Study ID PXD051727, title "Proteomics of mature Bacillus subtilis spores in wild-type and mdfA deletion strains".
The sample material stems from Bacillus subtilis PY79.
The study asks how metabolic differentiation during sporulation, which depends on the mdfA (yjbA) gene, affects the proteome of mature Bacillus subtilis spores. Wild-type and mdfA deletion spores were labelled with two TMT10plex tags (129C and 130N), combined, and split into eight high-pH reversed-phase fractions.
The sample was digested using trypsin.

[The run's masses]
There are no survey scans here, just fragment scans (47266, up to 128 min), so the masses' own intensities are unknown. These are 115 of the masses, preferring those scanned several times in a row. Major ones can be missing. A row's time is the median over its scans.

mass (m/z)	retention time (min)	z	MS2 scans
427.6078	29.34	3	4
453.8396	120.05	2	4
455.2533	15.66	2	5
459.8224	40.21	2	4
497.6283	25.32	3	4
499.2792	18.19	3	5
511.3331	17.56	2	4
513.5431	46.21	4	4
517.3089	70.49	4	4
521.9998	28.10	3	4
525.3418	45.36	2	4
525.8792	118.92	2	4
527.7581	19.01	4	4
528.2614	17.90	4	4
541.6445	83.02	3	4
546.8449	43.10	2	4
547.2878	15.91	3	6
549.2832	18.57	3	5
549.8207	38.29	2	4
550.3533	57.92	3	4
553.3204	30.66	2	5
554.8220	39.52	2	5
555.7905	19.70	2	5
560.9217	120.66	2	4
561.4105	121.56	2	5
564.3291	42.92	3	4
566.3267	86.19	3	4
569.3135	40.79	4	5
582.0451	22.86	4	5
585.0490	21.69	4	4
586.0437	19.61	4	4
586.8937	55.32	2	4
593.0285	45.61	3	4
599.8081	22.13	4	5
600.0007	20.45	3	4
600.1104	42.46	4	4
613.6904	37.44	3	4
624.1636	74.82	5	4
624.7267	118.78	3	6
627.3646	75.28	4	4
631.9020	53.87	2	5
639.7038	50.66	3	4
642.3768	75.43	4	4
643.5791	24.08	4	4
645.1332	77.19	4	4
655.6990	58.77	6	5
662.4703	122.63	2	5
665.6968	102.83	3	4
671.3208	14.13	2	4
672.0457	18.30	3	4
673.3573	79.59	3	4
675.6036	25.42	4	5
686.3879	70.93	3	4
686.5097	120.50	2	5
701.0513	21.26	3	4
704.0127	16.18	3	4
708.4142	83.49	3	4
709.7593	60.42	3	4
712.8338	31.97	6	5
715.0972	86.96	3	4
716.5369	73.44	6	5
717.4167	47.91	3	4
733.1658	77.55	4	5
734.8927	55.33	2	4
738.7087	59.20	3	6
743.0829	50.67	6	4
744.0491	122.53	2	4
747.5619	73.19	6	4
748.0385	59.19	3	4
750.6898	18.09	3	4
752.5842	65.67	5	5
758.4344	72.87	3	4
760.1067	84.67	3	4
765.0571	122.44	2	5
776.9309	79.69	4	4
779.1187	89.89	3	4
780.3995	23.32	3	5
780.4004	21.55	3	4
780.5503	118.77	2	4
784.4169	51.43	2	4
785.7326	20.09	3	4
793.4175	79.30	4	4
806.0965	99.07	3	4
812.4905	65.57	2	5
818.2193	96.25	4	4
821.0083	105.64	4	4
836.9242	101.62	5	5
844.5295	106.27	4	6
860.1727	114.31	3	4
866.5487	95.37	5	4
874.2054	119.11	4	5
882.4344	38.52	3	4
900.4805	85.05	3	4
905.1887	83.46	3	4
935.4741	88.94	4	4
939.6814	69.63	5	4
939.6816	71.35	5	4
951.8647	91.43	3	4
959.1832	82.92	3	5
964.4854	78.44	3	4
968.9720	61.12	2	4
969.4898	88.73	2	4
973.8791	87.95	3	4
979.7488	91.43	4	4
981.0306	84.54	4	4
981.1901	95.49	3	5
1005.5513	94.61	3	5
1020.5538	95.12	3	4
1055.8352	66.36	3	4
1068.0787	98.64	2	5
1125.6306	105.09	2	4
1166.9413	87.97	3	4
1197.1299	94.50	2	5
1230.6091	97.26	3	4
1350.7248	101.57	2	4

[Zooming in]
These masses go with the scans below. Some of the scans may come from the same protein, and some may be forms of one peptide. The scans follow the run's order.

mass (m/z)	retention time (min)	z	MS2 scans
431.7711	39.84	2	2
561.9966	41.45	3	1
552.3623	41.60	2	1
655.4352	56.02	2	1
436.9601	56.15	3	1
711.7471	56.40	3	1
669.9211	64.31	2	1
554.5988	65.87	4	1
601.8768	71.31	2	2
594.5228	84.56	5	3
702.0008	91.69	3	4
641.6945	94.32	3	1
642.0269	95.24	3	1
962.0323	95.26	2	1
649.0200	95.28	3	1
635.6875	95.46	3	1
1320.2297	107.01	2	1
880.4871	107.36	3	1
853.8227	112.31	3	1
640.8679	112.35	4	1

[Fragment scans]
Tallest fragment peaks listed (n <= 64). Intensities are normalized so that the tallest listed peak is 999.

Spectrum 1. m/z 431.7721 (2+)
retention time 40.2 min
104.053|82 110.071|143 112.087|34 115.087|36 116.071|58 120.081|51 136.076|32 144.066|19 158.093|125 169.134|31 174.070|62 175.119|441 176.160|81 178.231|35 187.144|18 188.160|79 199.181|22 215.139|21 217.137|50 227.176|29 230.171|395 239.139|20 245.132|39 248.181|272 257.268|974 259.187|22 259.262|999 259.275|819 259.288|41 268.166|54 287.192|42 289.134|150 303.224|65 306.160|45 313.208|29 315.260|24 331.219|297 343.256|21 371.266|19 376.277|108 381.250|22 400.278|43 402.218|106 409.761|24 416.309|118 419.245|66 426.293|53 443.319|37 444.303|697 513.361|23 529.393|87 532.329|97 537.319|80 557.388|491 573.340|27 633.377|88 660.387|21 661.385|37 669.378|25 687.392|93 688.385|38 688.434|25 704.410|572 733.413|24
Suggested sequence: no peptide assigned

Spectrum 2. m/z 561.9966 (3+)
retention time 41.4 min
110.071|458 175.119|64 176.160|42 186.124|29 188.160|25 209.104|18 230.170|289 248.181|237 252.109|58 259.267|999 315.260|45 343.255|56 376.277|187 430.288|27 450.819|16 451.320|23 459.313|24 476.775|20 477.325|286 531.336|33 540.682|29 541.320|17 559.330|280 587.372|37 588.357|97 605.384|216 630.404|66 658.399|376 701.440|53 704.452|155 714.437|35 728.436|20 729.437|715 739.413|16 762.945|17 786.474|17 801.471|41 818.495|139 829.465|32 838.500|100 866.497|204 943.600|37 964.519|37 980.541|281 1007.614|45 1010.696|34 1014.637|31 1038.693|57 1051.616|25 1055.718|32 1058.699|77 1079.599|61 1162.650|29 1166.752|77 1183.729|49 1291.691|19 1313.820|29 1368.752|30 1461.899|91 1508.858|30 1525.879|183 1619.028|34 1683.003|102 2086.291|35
Suggested sequence: [+229.1629]-ISEVAHNVQTK[+229.1629] (prob. 99%)
Source protein: Uncharacterized protein YloU (yloU, O34318)
Fragment assignments: immonium H (110.071), internal AH (209.104), whole tag (230.170), internal HN (252.109), a1 (315.260), b1 (343.255), y1 (376.277), b2 (430.288), y2-H2O (459.313), y2 (477.325), a3 (531.336), b3-H2O (541.320), b3 (559.330), y3-H2O (587.372), y3-NH3 (588.357), y3 (605.384), a4 (630.404), b4 (658.399), a5 (701.440), y4 (704.452), b5 (729.437), y5-NH3 (801.471), y5 (818.495), a6 (838.500), b6 (866.497), b7 (980.541), a8 (1051.616), b8 (1079.599), b10-NH3 (1291.691)

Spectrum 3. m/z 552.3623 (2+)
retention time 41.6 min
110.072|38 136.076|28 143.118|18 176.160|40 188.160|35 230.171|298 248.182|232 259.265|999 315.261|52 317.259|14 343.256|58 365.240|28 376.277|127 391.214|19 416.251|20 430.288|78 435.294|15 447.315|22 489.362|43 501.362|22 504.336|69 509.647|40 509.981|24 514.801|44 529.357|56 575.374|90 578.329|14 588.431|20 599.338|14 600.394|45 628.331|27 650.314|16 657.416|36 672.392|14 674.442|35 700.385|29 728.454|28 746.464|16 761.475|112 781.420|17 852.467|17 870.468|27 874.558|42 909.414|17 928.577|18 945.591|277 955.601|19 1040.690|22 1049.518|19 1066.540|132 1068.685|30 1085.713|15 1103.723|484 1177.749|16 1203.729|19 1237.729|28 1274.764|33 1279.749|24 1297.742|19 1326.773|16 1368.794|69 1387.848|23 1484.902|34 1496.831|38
Suggested sequence: [+229.1629]-LSVAGAK[+229.1629] (prob. 99%)
Source protein: Methionyl-tRNA formyltransferase (fmt, P94463)
Fragment assignments: whole tag (230.171), a1 (315.261), b1 (343.256), y1 (376.277), b2 (430.288), y2 (447.315), a3 (501.362), y3 (504.336), b3 (529.357), y4 (575.374), b4 (600.394), b5 (657.416), y5 (674.442), b6 (728.454), y6 (761.475), parent (1103.723)

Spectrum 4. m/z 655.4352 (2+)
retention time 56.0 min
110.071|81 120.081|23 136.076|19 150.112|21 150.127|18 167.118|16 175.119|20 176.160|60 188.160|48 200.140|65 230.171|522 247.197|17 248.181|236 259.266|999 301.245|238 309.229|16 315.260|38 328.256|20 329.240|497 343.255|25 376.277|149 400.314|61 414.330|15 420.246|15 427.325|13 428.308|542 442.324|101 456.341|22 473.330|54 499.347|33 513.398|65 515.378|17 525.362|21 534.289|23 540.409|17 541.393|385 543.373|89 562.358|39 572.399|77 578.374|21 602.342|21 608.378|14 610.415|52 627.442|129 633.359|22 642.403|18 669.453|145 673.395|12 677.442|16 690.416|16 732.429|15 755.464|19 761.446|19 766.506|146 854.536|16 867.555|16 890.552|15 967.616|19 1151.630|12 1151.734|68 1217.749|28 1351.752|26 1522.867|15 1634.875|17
Suggested sequence: [+229.1629]-VLTPPPVK[+229.1629] selected as M+1 (prob. 99%)
Source protein: Methionyl-tRNA formyltransferase (fmt, P94463)
Fragment assignments: whole tag (230.171), a1 (301.245), b1 (329.240), y1 (376.277), a2 (414.330), b2 (442.324), a3 (515.378), b3-H2O (525.362), b3 (543.373), y3 (572.399), y4 (669.453), y5 (766.506), y6 (867.555)

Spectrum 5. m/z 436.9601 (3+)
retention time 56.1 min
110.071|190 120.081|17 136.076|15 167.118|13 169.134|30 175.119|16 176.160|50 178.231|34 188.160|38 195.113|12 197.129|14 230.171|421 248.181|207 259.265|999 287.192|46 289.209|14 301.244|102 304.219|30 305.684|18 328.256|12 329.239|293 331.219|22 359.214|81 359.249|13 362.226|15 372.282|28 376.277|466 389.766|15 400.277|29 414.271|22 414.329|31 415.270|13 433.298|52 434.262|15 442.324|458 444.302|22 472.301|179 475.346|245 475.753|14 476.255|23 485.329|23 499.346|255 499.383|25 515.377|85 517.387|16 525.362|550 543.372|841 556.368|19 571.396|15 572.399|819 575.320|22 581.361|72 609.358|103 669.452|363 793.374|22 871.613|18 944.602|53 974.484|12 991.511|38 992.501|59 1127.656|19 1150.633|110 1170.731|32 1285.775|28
Suggested sequence: [+229.1629]-VLTPPPVK[+229.1629] (prob. 99%)
Source protein: Methionyl-tRNA formyltransferase (fmt, P94463)
Fragment assignments: internal PP-CO (167.118), internal PV-CO (169.134), internal PP (195.113), internal PV (197.129), whole tag (230.171), a1 (301.244), b1 (329.239), y1-NH3 (359.249), y1 (376.277), a2 (414.329), b2 (442.324), y2 (475.346), a3 (515.377), b3-H2O (525.362), b3 (543.372), y3 (572.399), y4 (669.452)

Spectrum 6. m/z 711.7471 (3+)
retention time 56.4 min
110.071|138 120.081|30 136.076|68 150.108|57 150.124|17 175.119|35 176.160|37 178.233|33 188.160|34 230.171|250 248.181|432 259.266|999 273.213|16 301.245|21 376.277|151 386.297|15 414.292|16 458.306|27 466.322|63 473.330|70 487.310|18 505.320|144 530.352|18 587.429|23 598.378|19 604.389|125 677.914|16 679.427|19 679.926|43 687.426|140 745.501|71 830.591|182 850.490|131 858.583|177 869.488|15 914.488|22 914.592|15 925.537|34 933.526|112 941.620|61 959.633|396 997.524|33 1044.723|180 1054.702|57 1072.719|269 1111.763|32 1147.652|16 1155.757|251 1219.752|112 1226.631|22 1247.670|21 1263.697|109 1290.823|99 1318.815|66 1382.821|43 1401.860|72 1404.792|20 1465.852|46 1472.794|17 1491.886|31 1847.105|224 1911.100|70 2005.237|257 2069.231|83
Suggested sequence: [+229.1629]-K[+229.1629]TGITIM[+15.9949]YM[+15.9949]VEK[+229.1629] (prob. 99%)
Source protein: Methionyl-tRNA formyltransferase (fmt, P94463)
Fragment assignments: immonium Y (136.076), whole tag (230.171), y1 (376.277), y2-H2O (487.310), y2 (505.320), b1 (587.429), y3 (604.389), y4-CH4SO (687.426), b3 (745.501), a4 (830.591), y5-CH4SO (850.490), b4 (858.583), y5 (914.488), b5-H2O (941.620), b5 (959.633), y6-CH4SO (997.524), a6 (1044.723), b6-H2O (1054.702), b6 (1072.719), b7-CH4SO (1155.757), b7 (1219.752), b8-CH4SO (1318.815), b8 (1382.821), b9-CH4SO (1465.852)

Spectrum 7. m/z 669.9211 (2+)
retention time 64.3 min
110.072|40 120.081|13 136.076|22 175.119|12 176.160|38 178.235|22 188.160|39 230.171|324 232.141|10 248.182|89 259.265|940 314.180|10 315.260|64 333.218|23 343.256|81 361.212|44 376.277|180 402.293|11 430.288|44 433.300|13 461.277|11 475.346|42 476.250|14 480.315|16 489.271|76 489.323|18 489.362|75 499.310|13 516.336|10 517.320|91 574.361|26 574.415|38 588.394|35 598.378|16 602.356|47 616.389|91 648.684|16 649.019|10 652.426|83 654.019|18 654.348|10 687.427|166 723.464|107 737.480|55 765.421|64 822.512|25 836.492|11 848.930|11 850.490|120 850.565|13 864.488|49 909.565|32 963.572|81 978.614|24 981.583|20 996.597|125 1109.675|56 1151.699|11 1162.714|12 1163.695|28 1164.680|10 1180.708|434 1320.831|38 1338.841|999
Suggested sequence: [+229.1629]-LSSVAYLK[+229.1629] (prob. 98%)
Source protein: Uncharacterized glycosyltransferase YkoN (ykoN, C0SPB9)
Fragment assignments: immonium Y (136.076), whole tag (230.171), a1 (315.260), b1 (343.256), y1 (376.277), a2 (402.293), b2 (430.288), a3 (489.323), y2 (489.362), b3-H2O (499.310), b3 (517.320), a4 (588.394), b4-H2O (598.378), b4 (616.389), y3 (652.426), b5 (687.427), y4 (723.464), b6 (850.490), y6 (909.565), b7 (963.572), y7 (996.597), parent (1338.841)

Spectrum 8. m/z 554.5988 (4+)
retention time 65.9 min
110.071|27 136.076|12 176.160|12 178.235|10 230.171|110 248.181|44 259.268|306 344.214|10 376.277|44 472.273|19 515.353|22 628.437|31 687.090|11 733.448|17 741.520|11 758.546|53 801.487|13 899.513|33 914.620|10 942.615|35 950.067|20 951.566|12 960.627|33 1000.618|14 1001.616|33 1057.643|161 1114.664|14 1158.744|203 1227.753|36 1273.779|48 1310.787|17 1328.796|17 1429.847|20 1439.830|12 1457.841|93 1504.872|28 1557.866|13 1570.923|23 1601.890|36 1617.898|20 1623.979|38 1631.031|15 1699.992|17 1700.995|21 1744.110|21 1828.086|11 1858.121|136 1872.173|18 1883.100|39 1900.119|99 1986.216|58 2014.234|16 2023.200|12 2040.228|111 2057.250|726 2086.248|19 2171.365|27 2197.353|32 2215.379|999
Suggested sequence: [+229.1629]-NQIK[+229.1629]DGLTEILRK[+229.1629] (prob. 99%)
Source protein: Uncharacterized protein YloU (yloU, O34318)
Fragment assignments: whole tag (230.171), b1 (344.214), y1 (376.277), b2 (472.273), y2-NH3 (515.353), y3-NH3 (628.437), y4-NH3 (741.520), y4 (758.546), a4 (914.620), b4 (942.615), b5 (1057.643), b6 (1114.664), y8 (1158.744), b7 (1227.753), y9 (1273.779), b8-H2O (1310.787), b8 (1328.796), a9 (1429.847), b9-H2O (1439.830), b9 (1457.841), b10 (1570.923), y10 (1631.031), y11 (1744.110), y12 (1872.173), parent (2215.379)

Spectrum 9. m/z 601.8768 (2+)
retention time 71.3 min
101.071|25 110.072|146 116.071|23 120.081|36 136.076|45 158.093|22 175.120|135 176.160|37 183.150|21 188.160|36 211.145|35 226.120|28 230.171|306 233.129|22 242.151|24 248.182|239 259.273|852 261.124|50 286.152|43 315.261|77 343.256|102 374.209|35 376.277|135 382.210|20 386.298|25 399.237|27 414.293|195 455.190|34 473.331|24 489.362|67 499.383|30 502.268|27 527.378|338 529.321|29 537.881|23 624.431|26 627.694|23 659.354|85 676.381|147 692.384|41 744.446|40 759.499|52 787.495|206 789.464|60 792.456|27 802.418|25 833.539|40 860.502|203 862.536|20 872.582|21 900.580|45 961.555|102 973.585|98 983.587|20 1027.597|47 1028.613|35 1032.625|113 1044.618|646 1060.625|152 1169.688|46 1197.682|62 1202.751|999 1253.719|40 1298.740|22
Suggested sequence: [+229.1629]-LALPYLQR (prob. 99%)
Source protein: TPR repeat-containing protein YrrB (yrrB, O34452)
Fragment assignments: immonium Q (101.071), immonium Y (136.076), y1-NH3 (158.093), y1 (175.120), whole tag (230.171), y2-NH3 (286.152), a1 (315.261), b1 (343.256), internal LPY (374.209), a2 (386.298), y3-NH3 (399.237), b2 (414.293), a3 (499.383), internal PYLQ (502.268), b3 (527.378), b4 (624.431), y5-NH3 (659.354), y5 (676.381), a5 (759.499), b5 (787.495), y6 (789.464), y7 (860.502), a6 (872.582), b6 (900.580), parent (1202.751)

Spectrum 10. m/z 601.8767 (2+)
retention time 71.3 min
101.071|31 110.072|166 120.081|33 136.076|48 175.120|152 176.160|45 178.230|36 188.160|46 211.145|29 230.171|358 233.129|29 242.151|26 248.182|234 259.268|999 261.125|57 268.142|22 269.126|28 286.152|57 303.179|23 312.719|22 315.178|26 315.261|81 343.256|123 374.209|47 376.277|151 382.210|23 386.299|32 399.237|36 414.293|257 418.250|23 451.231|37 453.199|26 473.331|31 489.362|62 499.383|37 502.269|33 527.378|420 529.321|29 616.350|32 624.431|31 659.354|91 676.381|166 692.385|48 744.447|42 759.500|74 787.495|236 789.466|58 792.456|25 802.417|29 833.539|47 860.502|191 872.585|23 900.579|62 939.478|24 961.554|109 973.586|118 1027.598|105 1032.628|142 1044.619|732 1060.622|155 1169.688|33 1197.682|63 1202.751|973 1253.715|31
The same precursor as scan 9 and at about the same time. The peaks in common include that scan's b3, b4, b5, b6, y1, y5, y6 and y7.
Suggested sequence: [+229.1629]-LALPYLQR (prob. 99%)
Source protein: TPR repeat-containing protein YrrB (yrrB, O34452)
Fragment assignments: immonium Q (101.071), immonium Y (136.076), y1 (175.120), whole tag (230.171), y2-NH3 (286.152), y2 (303.179), a1 (315.261), b1 (343.256), internal LPY (374.209), a2 (386.299), y3-NH3 (399.237), b2 (414.293), a3 (499.383), internal PYLQ (502.269), b3 (527.378), b4 (624.431), y5-NH3 (659.354), y5 (676.381), a5 (759.500), b5 (787.495), y6 (789.466), y7 (860.502), a6 (872.585), b6 (900.579), parent (1202.751)

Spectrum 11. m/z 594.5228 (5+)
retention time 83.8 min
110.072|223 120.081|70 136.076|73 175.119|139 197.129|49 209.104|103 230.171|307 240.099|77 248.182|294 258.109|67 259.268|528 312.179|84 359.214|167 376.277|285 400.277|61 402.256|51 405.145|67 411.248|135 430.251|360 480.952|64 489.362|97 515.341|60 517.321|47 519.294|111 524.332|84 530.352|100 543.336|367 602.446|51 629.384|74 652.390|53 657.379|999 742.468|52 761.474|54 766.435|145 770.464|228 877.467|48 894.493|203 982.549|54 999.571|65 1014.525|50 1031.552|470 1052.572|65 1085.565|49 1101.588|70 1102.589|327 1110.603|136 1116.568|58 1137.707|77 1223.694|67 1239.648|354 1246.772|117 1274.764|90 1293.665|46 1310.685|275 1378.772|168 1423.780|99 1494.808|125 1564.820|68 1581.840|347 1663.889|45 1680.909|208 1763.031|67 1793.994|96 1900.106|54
Suggested sequence: [+229.1629]-EALNIM[+15.9949]EQIVSAIAHAHQNQIVHR selected as M+1 (prob. 99%)
Source protein: Serine/threonine-protein kinase PrkC (prkC, O34507)
Fragment assignments: immonium H (110.072), y1 (175.119), internal AH (209.104), whole tag (230.171), internal EQ-H2O (240.099), internal EQ (258.109), y2 (312.179), b1 (359.214), a2 (402.256), internal M[+15.9949]EQ (405.145), y3 (411.248), b2 (430.251), a3 (515.341), y4 (524.332), b3 (543.336), a4 (629.384), y5 (652.390), b4 (657.379), a5 (742.468), y6 (766.435), b5 (770.464), y7-NH3 (877.467), y7 (894.493), b7-CH4SO (982.549), y8-NH3 (1014.525), y8 (1031.552), y9-NH3 (1085.565), b18 2+ (1101.588), y9 (1102.589), b8-CH4SO (1110.603), b9-CH4SO (1223.694), y10 (1239.648), y11-NH3 (1293.665), y11 (1310.685), y12 (1423.780), y13 (1494.808), y14-NH3 (1564.820), y14 (1581.840), y15-NH3 (1663.889), y15 (1680.909), y16 (1793.994)

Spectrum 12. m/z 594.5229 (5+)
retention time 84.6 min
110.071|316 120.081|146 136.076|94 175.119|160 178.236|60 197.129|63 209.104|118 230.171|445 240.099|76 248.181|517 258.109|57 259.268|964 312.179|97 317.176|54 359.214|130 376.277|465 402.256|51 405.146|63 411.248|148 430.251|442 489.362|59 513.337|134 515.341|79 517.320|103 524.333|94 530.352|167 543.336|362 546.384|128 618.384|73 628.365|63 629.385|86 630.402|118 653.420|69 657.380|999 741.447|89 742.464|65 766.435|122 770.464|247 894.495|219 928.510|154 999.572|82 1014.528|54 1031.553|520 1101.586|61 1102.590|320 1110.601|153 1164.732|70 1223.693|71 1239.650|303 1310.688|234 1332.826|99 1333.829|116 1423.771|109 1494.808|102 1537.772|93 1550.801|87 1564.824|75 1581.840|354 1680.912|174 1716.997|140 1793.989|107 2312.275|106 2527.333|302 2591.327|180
Suggested sequence: [+229.1629]-EALNIM[+15.9949]EQIVSAIAHAHQNQIVHR selected as M+1 (prob. 99%)
Source protein: Serine/threonine-protein kinase PrkC (prkC, O34507)
Fragment assignments: immonium H (110.071), y1 (175.119), internal AH (209.104), whole tag (230.171), internal EQ-H2O (240.099), internal EQ (258.109), y2 (312.179), b1 (359.214), a2 (402.256), internal M[+15.9949]EQ (405.146), y3 (411.248), b2 (430.251), a3 (515.341), y4 (524.333), b3 (543.336), a4 (629.385), b4 (657.380), a5 (742.464), y6 (766.435), b5 (770.464), y7 (894.495), y8-NH3 (1014.528), y8 (1031.553), b18 2+ (1101.586), y9 (1102.590), b8-CH4SO (1110.601), b9-CH4SO (1223.693), y10 (1239.650), y11 (1310.688), y12 (1423.771), y13 (1494.808), y14-NH3 (1564.824), y14 (1581.840), y15 (1680.912), y16 (1793.989)

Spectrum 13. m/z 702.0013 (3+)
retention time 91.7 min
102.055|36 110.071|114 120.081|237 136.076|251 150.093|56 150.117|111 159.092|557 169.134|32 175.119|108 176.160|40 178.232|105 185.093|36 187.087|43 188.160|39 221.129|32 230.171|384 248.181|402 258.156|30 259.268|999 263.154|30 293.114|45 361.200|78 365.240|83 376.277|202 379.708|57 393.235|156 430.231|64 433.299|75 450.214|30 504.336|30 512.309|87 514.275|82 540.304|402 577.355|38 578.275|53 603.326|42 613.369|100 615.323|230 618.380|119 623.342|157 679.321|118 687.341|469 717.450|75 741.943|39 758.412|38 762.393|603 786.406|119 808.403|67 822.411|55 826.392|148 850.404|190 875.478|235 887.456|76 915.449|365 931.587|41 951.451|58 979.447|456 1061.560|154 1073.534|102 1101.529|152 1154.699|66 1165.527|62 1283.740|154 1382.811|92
Suggested sequence: [+229.1629]-YFM[+15.9949]YEWLFTQQM[+15.9949]R (prob. 99%)
Source protein: Uncharacterized glycosyltransferase YkoN (ykoN, C0SPB9)
Fragment assignments: immonium E (102.055), immonium F (120.081), immonium Y (136.076), immonium W (159.092), y1 (175.119), whole tag (230.171), y2-CH4SO (258.156), a1 (365.240), b1 (393.235), y3 (450.214), a2 (512.309), y4-CH4SO (514.275), b2 (540.304), y4 (578.275), y5-CH4SO (615.323), b3-CH4SO (623.342), y5 (679.321), b3 (687.341), y6-CH4SO (762.393), b4-CH4SO (786.406), a4 (822.411), y6 (826.392), b4 (850.404), y7-CH4SO (875.478), b5-CH4SO (915.449), a5 (951.451), b5 (979.447), y8-CH4SO (1061.560), b6-CH4SO (1101.529), b6 (1165.527)

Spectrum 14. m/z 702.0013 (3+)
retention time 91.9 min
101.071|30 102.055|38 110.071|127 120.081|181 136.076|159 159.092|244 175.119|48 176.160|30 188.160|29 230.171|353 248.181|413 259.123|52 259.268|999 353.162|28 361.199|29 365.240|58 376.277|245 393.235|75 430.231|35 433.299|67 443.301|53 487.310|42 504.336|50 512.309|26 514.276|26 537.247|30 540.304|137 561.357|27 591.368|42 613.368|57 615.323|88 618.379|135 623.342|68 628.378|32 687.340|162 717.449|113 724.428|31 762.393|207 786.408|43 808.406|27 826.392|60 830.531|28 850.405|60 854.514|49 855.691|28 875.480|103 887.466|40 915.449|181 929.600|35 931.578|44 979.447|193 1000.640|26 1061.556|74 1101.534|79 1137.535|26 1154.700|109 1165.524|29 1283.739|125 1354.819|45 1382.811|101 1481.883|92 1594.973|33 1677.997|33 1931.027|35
The same precursor as scan 13 and at about the same time. Shared peaks include scan 13's b1, b2, b3, b4, b5, b6, y1 and y6.
Suggested sequence: [+229.1629]-YFM[+15.9949]YEWLFTQQM[+15.9949]R (prob. 99%)
Source protein: Uncharacterized glycosyltransferase YkoN (ykoN, C0SPB9)
Fragment assignments: immonium Q (101.071), immonium E (102.055), immonium F (120.081), immonium Y (136.076), immonium W (159.092), y1 (175.119), whole tag (230.171), a1 (365.240), b1 (393.235), a2 (512.309), y4-CH4SO (514.276), b2 (540.304), y5-CH4SO (615.323), b3-CH4SO (623.342), b3 (687.340), y6-CH4SO (762.393), b4-CH4SO (786.408), y6 (826.392), b4 (850.405), y7-CH4SO (875.480), b5-CH4SO (915.449), b5 (979.447), y8-CH4SO (1061.556), b6-CH4SO (1101.534), a6 (1137.535), b6 (1165.524)

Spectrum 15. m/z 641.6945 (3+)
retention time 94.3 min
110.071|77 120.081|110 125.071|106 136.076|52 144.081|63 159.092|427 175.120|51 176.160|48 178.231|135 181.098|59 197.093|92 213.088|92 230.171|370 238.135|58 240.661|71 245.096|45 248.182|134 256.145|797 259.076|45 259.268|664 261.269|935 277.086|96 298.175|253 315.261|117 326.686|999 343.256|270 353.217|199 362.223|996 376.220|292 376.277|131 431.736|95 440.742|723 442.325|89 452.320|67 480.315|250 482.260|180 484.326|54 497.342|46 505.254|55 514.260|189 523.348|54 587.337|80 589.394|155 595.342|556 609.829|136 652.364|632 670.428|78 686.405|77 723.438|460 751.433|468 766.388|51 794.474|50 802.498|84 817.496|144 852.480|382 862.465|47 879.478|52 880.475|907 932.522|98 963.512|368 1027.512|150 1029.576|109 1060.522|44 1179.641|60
Suggested sequence: [+229.1629]-IVFM[+15.9949]GTPDFSVPVLR (prob. 90%)
Source protein: Methionyl-tRNA formyltransferase (fmt, P94463)
Fragment assignments: immonium F (120.081), y1 (175.120), whole tag (230.171), a1 (315.261), b1 (343.256), b2 (442.325), y4 (484.326), b3 (589.394), y6 (670.428), y7 (817.496), y8 (932.522), y9 (1029.576)

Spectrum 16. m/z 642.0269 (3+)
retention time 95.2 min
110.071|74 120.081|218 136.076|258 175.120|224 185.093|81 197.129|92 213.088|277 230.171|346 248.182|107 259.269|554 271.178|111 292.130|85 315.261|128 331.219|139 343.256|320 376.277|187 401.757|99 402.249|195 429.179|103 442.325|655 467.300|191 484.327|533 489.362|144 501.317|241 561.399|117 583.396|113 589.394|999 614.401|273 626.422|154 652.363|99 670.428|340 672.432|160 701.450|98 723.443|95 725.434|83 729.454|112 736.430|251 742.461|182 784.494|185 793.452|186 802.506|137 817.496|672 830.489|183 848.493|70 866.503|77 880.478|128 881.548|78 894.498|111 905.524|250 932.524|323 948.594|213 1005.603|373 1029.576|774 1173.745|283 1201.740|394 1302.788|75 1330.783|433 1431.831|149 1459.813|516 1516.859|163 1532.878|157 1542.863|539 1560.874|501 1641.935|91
Suggested sequence: [+229.1629]-IVFM[+15.9949]GTPDFSVPVLR selected as M+1 (prob. 99%)
Source protein: Methionyl-tRNA formyltransferase (fmt, P94463)
Fragment assignments: immonium F (120.081), y1 (175.120), internal PD-CO (185.093), internal VP (197.129), internal PD (213.088), whole tag (230.171), y2-NH3 (271.178), a1 (315.261), b1 (343.256), b2 (442.325), y4-NH3 (467.300), y4 (484.327), a3 (561.399), y5 (583.396), b3 (589.394), y6 (670.428), b4-CH4SO (672.432), b5-CH4SO (729.454), b4 (736.430), b5 (793.452), y7 (817.496), a6 (866.503), b6 (894.498), y8 (932.524), y9 (1029.576)

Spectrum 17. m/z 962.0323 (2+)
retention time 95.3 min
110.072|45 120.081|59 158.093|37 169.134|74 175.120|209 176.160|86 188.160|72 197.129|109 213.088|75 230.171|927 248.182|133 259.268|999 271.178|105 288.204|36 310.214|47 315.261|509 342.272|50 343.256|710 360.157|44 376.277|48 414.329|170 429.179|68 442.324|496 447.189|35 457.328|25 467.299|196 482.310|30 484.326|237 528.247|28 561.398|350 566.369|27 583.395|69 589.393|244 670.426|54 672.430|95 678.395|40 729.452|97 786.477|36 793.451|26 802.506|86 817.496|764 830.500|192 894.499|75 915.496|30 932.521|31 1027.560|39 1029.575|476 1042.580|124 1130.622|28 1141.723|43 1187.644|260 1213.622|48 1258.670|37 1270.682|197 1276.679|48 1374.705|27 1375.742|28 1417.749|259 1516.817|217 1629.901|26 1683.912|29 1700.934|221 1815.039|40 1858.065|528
Same neutral mass as scan 15, in a different charge state. Shared peaks include scan 15's b2, b3, y1, y4, y6, y7, y8 and y9.
Suggested sequence: [+229.1629]-IVFM[+15.9949]GTPDFSVPVLR (prob. 99%)
Source protein: Methionyl-tRNA formyltransferase (fmt, P94463)
Fragment assignments: immonium F (120.081), y1-NH3 (158.093), internal VP-CO (169.134), y1 (175.120), internal VP (197.129), internal PD (213.088), whole tag (230.171), y2-NH3 (271.178), y2 (288.204), internal PVL (310.214), a1 (315.261), b1 (343.256), internal PDF (360.157), a2 (414.329), b2 (442.324), internal PDFS (447.189), y4-NH3 (467.299), y4 (484.326), a3 (561.398), y5-NH3 (566.369), y5 (583.395), b3 (589.393), y6 (670.426), b4-CH4SO (672.430), b5-CH4SO (729.452), b5 (793.451), y7 (817.496), b6-CH4SO (830.500), b6 (894.499), y8-NH3 (915.496), y8 (932.521), y9 (1029.575), b8-CH4SO (1042.580), y10 (1130.622), y11 (1187.644), y12-CH4SO (1270.682), b10-CH4SO (1276.679), b11-CH4SO (1375.742), y13-CH4SO (1417.749), y14-CH4SO (1516.817)

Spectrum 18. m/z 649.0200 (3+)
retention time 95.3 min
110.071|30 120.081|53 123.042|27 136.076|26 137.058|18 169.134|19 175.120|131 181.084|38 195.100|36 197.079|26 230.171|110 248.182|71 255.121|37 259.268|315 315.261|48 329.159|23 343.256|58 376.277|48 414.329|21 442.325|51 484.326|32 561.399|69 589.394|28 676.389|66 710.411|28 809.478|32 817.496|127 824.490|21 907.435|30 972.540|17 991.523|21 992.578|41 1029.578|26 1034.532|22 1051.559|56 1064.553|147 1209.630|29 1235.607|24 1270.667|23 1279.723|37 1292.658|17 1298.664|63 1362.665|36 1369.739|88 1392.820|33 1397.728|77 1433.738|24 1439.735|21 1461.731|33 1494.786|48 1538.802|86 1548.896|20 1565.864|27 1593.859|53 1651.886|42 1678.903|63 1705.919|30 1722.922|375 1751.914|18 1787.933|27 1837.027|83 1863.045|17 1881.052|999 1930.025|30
Relative to scan 15, this peptide measures about 21.98 Da heavier. The peaks in common include scan 15's b1, b2, b3, y1, y4 and y7. Moved by the same mass: scan 15's y9 to 1051.559.
Suggested sequence: [+229.1629]-IVFM[+15.9949]GTPDFSVPVLR and a sodium ion in place of a proton (+21.982 Da), position not fixed by the fragments (prob. 90%)
Source protein: Methionyl-tRNA formyltransferase (fmt, P94463)
Fragment assignments: immonium F (120.081), y1 (175.120), whole tag (230.171), a1 (315.261), b1 (343.256), a2 (414.329), b2 (442.325), y4 (484.326), a3 (561.399), b3 (589.394), y7 (817.496), y9-NH3 (1034.532), y9 (1051.559), y11 (1209.630), y12-CH4SO (1292.658), b10-CH4SO (1298.664), b10 (1362.665), b11-CH4SO (1397.728), a11 (1433.738), y13-CH4SO (1439.735), b11 (1461.731), b12-CH4SO (1494.786), y14-CH4SO (1538.802), b13-CH4SO (1593.859)

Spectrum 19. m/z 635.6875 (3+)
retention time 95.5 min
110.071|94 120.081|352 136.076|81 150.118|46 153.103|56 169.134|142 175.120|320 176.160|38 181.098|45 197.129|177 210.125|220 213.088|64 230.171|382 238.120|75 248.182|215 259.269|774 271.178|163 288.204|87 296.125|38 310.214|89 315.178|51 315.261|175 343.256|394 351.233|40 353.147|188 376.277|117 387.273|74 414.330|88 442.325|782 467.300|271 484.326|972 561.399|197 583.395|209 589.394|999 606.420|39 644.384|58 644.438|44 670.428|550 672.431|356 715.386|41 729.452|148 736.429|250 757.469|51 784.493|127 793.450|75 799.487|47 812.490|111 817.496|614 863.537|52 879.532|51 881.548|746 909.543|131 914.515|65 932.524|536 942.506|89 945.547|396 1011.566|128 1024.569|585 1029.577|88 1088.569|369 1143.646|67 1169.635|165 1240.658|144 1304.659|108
Relative to scan 17, the neutral mass is about 18.01 Da lighter. Recurring here: that scan's y1, y2, y4, y5, y6, y7, y8 and y9. Moved by the same mass: that scan's y11 to 1169.635.
Suggested sequence: [+229.1629]-IVFM[+15.9949]GT[-18.0106]PDFSVPVLR (prob. 80%); [+229.1629]-IVFM[+15.9949]GTPD[-18.0106]FSVPVLR (prob. 10%)
Too few site-determining ions to place the modification firmly.
Source protein: Methionyl-tRNA formyltransferase (fmt, P94463)
Fragment assignments under the best match: immonium F (120.081), internal T[-18.0106]P-CO (153.103), internal VP-CO (169.134), y1 (175.120), internal T[-18.0106]P (181.098), internal VP (197.129), internal PD (213.088), whole tag (230.171), internal GT[-18.0106]P (238.120), y2-NH3 (271.178), y2 (288.204), internal T[-18.0106]PD (296.125), internal PVL (310.214), a1 (315.261), b1 (343.256), internal GT[-18.0106]PD (353.147), y3 (387.273), a2 (414.330), b2 (442.325), y4-NH3 (467.300), y4 (484.326), a3 (561.399), y5 (583.395), b3 (589.394), y6 (670.428), b4-CH4SO (672.431), b5-CH4SO (729.452), b4 (736.429), b5 (793.450), y7-H2O (799.487), b6-CH4SO (812.490), y7 (817.496), b7-CH4SO (909.543), y8-H2O (914.515), y8 (932.524), y9-H2O (1011.566), b8-CH4SO (1024.569), y9 (1029.577), b8 (1088.569), y11 (1169.635), b10-H2O (1304.659)

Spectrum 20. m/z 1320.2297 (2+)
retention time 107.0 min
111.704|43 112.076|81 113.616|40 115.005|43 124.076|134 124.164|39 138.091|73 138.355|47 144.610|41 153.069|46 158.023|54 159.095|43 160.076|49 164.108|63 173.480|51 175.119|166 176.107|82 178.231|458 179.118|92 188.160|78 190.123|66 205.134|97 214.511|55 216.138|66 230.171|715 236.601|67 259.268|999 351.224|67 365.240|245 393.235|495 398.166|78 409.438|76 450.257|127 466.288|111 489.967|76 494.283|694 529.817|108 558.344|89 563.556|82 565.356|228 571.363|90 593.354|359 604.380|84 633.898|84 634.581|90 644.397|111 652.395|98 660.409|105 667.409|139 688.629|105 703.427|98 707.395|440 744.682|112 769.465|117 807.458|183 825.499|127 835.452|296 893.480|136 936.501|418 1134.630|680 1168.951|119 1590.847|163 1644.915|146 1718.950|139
Suggested sequence: [+229.1629]-YTVNQTIGLAVDSVNIYVQGVR selected as M+1 (prob. 90%)
Source protein: Uncharacterized protein YloU (yloU, O34318)
Fragment assignments: y1 (175.119), whole tag (230.171), a1 (365.240), b1 (393.235), a2 (466.288), b2 (494.283), y5 (558.344), a3 (565.356), b3 (593.354), b4 (707.395), a5 (807.458), b5 (835.452), b6 (936.501), y10 (1134.630)

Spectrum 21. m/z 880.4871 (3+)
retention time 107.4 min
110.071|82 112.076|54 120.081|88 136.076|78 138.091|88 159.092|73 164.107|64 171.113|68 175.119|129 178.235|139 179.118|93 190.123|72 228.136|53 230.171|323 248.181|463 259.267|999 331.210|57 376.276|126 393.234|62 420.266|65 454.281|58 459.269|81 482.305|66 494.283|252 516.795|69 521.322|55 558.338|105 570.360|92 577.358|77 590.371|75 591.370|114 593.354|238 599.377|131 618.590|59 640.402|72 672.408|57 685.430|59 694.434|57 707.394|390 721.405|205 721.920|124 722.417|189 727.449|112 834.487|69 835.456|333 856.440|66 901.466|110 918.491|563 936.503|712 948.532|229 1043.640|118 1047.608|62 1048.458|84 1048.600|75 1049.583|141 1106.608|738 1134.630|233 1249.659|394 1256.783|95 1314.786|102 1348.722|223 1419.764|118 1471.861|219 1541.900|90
Suggested sequence: [+229.1629]-YTVNQTIGLAVDSVNIYVQGVR selected as M+1 (prob. 99%)
Source protein: Uncharacterized protein YloU (yloU, O34318)
Fragment assignments: immonium Y (136.076), internal IG (171.113), y1 (175.119), internal NI (228.136), whole tag (230.171), y3 (331.210), b1 (393.234), y4 (459.269), b2 (494.283), y5 (558.338), b3 (593.354), b4 (707.394), y6 (721.405), y7 (834.487), b5 (835.456), b6-H2O (918.491), b6 (936.503), y8 (948.532), y9 (1047.608), b7 (1049.583), b8 (1106.608), y10 (1134.630), y11 (1249.659), y12 (1348.722), y13 (1419.764)

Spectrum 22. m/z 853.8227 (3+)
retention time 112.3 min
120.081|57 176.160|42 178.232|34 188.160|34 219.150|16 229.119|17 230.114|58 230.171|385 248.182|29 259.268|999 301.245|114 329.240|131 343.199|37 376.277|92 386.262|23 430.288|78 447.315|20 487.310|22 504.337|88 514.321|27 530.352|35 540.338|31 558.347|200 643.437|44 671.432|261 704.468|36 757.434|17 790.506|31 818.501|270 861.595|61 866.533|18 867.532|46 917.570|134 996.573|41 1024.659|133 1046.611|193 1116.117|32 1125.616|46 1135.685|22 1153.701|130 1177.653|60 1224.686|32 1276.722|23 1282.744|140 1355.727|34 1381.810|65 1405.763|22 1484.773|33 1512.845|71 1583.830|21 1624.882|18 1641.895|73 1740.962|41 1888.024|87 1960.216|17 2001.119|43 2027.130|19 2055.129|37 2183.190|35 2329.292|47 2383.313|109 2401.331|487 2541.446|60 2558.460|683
Suggested sequence: [+229.1629]-VTQLFVEMVEEYK[+229.1629]QK[+229.1629] selected as M+1 (prob. 99%)
Source protein: Pyridoxal 5'-phosphate synthase subunit PdxT (pdxT, P37528)
Fragment assignments: immonium F (120.081), internal VE (229.119), internal TQ (230.114), whole tag (230.171), a1 (301.245), b1 (329.240), internal TQL (343.199), y1 (376.277), b2 (430.288), y2-NH3 (487.310), y2 (504.337), a3 (530.352), b3-H2O (540.338), b3 (558.347), a4 (643.437), b4 (671.432), a5 (790.506), b5 (818.501), y3 (861.595), b6 (917.570), y4 (1024.659), b7 (1046.611), y5-H2O (1135.685), y5 (1153.701), b8 (1177.653), b9 (1276.722), y6 (1282.744), y7 (1381.810), b10 (1405.763), y8 (1512.845), y9-NH3 (1624.882), y9 (1641.895), y10 (1740.962), y11 (1888.024), y12 (2001.119), a13 (2027.130), b13 (2055.129), b14 (2183.190), parent (2558.460)

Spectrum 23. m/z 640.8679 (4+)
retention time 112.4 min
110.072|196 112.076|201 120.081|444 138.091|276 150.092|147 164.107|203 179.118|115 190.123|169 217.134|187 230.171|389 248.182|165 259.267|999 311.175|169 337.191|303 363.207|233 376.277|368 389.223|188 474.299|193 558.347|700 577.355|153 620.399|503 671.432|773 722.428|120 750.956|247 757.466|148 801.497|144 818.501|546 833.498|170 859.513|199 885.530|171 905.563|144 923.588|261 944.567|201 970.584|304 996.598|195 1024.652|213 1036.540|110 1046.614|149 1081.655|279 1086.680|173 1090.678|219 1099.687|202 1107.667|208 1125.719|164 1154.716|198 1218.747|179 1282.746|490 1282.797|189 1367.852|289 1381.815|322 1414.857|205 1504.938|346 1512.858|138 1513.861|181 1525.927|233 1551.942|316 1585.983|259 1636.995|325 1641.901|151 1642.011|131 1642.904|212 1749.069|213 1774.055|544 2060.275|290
Suggested sequence: [+229.1629]-VTQLFVEMVEEYK[+229.1629]QK[+229.1629] selected as M+2 (prob. 99%)
Source protein: Pyridoxal 5'-phosphate synthase subunit PdxT (pdxT, P37528)
Fragment assignments: immonium F (120.081), whole tag (230.171), y1 (376.277), internal QLF (389.223), b3 (558.347), y5 2+ (577.355), b4 (671.432), b5 (818.501), y4 (1024.652), b7 (1046.614), y6 (1282.746), y7 (1381.815), y8 (1512.858), y8 isotope (1513.861), y9 (1641.901), y9 isotope (1642.904)

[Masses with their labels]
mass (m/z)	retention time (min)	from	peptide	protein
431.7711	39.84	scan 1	unassigned	-
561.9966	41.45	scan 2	[+229.1629]-ISEVAHNVQTK[+229.1629]	yloU
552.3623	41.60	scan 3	[+229.1629]-LSVAGAK[+229.1629]	fmt
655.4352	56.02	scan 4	[+229.1629]-VLTPPPVK[+229.1629] selected as M+1	fmt
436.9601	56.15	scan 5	[+229.1629]-VLTPPPVK[+229.1629]	fmt
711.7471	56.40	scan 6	[+229.1629]-K[+229.1629]TGITIM[+15.9949]YM[+15.9949]VEK[+229.1629]	fmt
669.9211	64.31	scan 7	[+229.1629]-LSSVAYLK[+229.1629]	ykoN
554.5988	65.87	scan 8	[+229.1629]-NQIK[+229.1629]DGLTEILRK[+229.1629]	yloU
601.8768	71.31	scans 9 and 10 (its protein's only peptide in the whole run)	[+229.1629]-LALPYLQR	yrrB (rests on one peptide)
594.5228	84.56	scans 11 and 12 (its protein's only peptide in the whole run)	[+229.1629]-EALNIM[+15.9949]EQIVSAIAHAHQNQIVHR selected as M+1	prkC (rests on one peptide)
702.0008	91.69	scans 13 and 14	[+229.1629]-YFM[+15.9949]YEWLFTQQM[+15.9949]R	ykoN
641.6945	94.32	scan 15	[+229.1629]-IVFM[+15.9949]GTPDFSVPVLR	fmt
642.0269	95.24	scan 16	[+229.1629]-IVFM[+15.9949]GTPDFSVPVLR selected as M+1	fmt
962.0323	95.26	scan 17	[+229.1629]-IVFM[+15.9949]GTPDFSVPVLR	fmt
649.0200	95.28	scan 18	[+229.1629]-IVFM[+15.9949]GTPDFSVPVLR and a sodium ion in place of a proton (+21.982 Da), position not fixed by the fragments	fmt
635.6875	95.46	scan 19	[+229.1629]-IVFM[+15.9949]GT[-18.0106]PDFSVPVLR (site uncertain)	fmt
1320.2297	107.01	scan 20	[+229.1629]-YTVNQTIGLAVDSVNIYVQGVR selected as M+1	yloU
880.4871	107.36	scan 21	[+229.1629]-YTVNQTIGLAVDSVNIYVQGVR selected as M+1	yloU
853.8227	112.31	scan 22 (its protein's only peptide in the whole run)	[+229.1629]-VTQLFVEMVEEYK[+229.1629]QK[+229.1629] selected as M+1	pdxT (rests on one peptide)
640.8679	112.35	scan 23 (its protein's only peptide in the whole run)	[+229.1629]-VTQLFVEMVEEYK[+229.1629]QK[+229.1629] selected as M+2	pdxT (rests on one peptide)

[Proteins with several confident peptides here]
- Scans 2, 8, 20 and 21: 3 peptides of Uncharacterized protein YloU (yloU, O34318). These scans cover residues 40-52, 82-92 and 95-116 of its 120 residues.
- Scans 3, 4, 5, 6, 15, 16, 17, 18 and 19: 4 peptides of Methionyl-tRNA formyltransferase (fmt, P94463). These scans cover residues 4-18, 43-50, 131-142 and 169-175 of its 317 residues.
- Scans 7, 13 and 14: 2 peptides of Uncharacterized glycosyltransferase YkoN (ykoN, C0SPB9). These scans cover residues 50-57 and 84-96 of its 373 residues.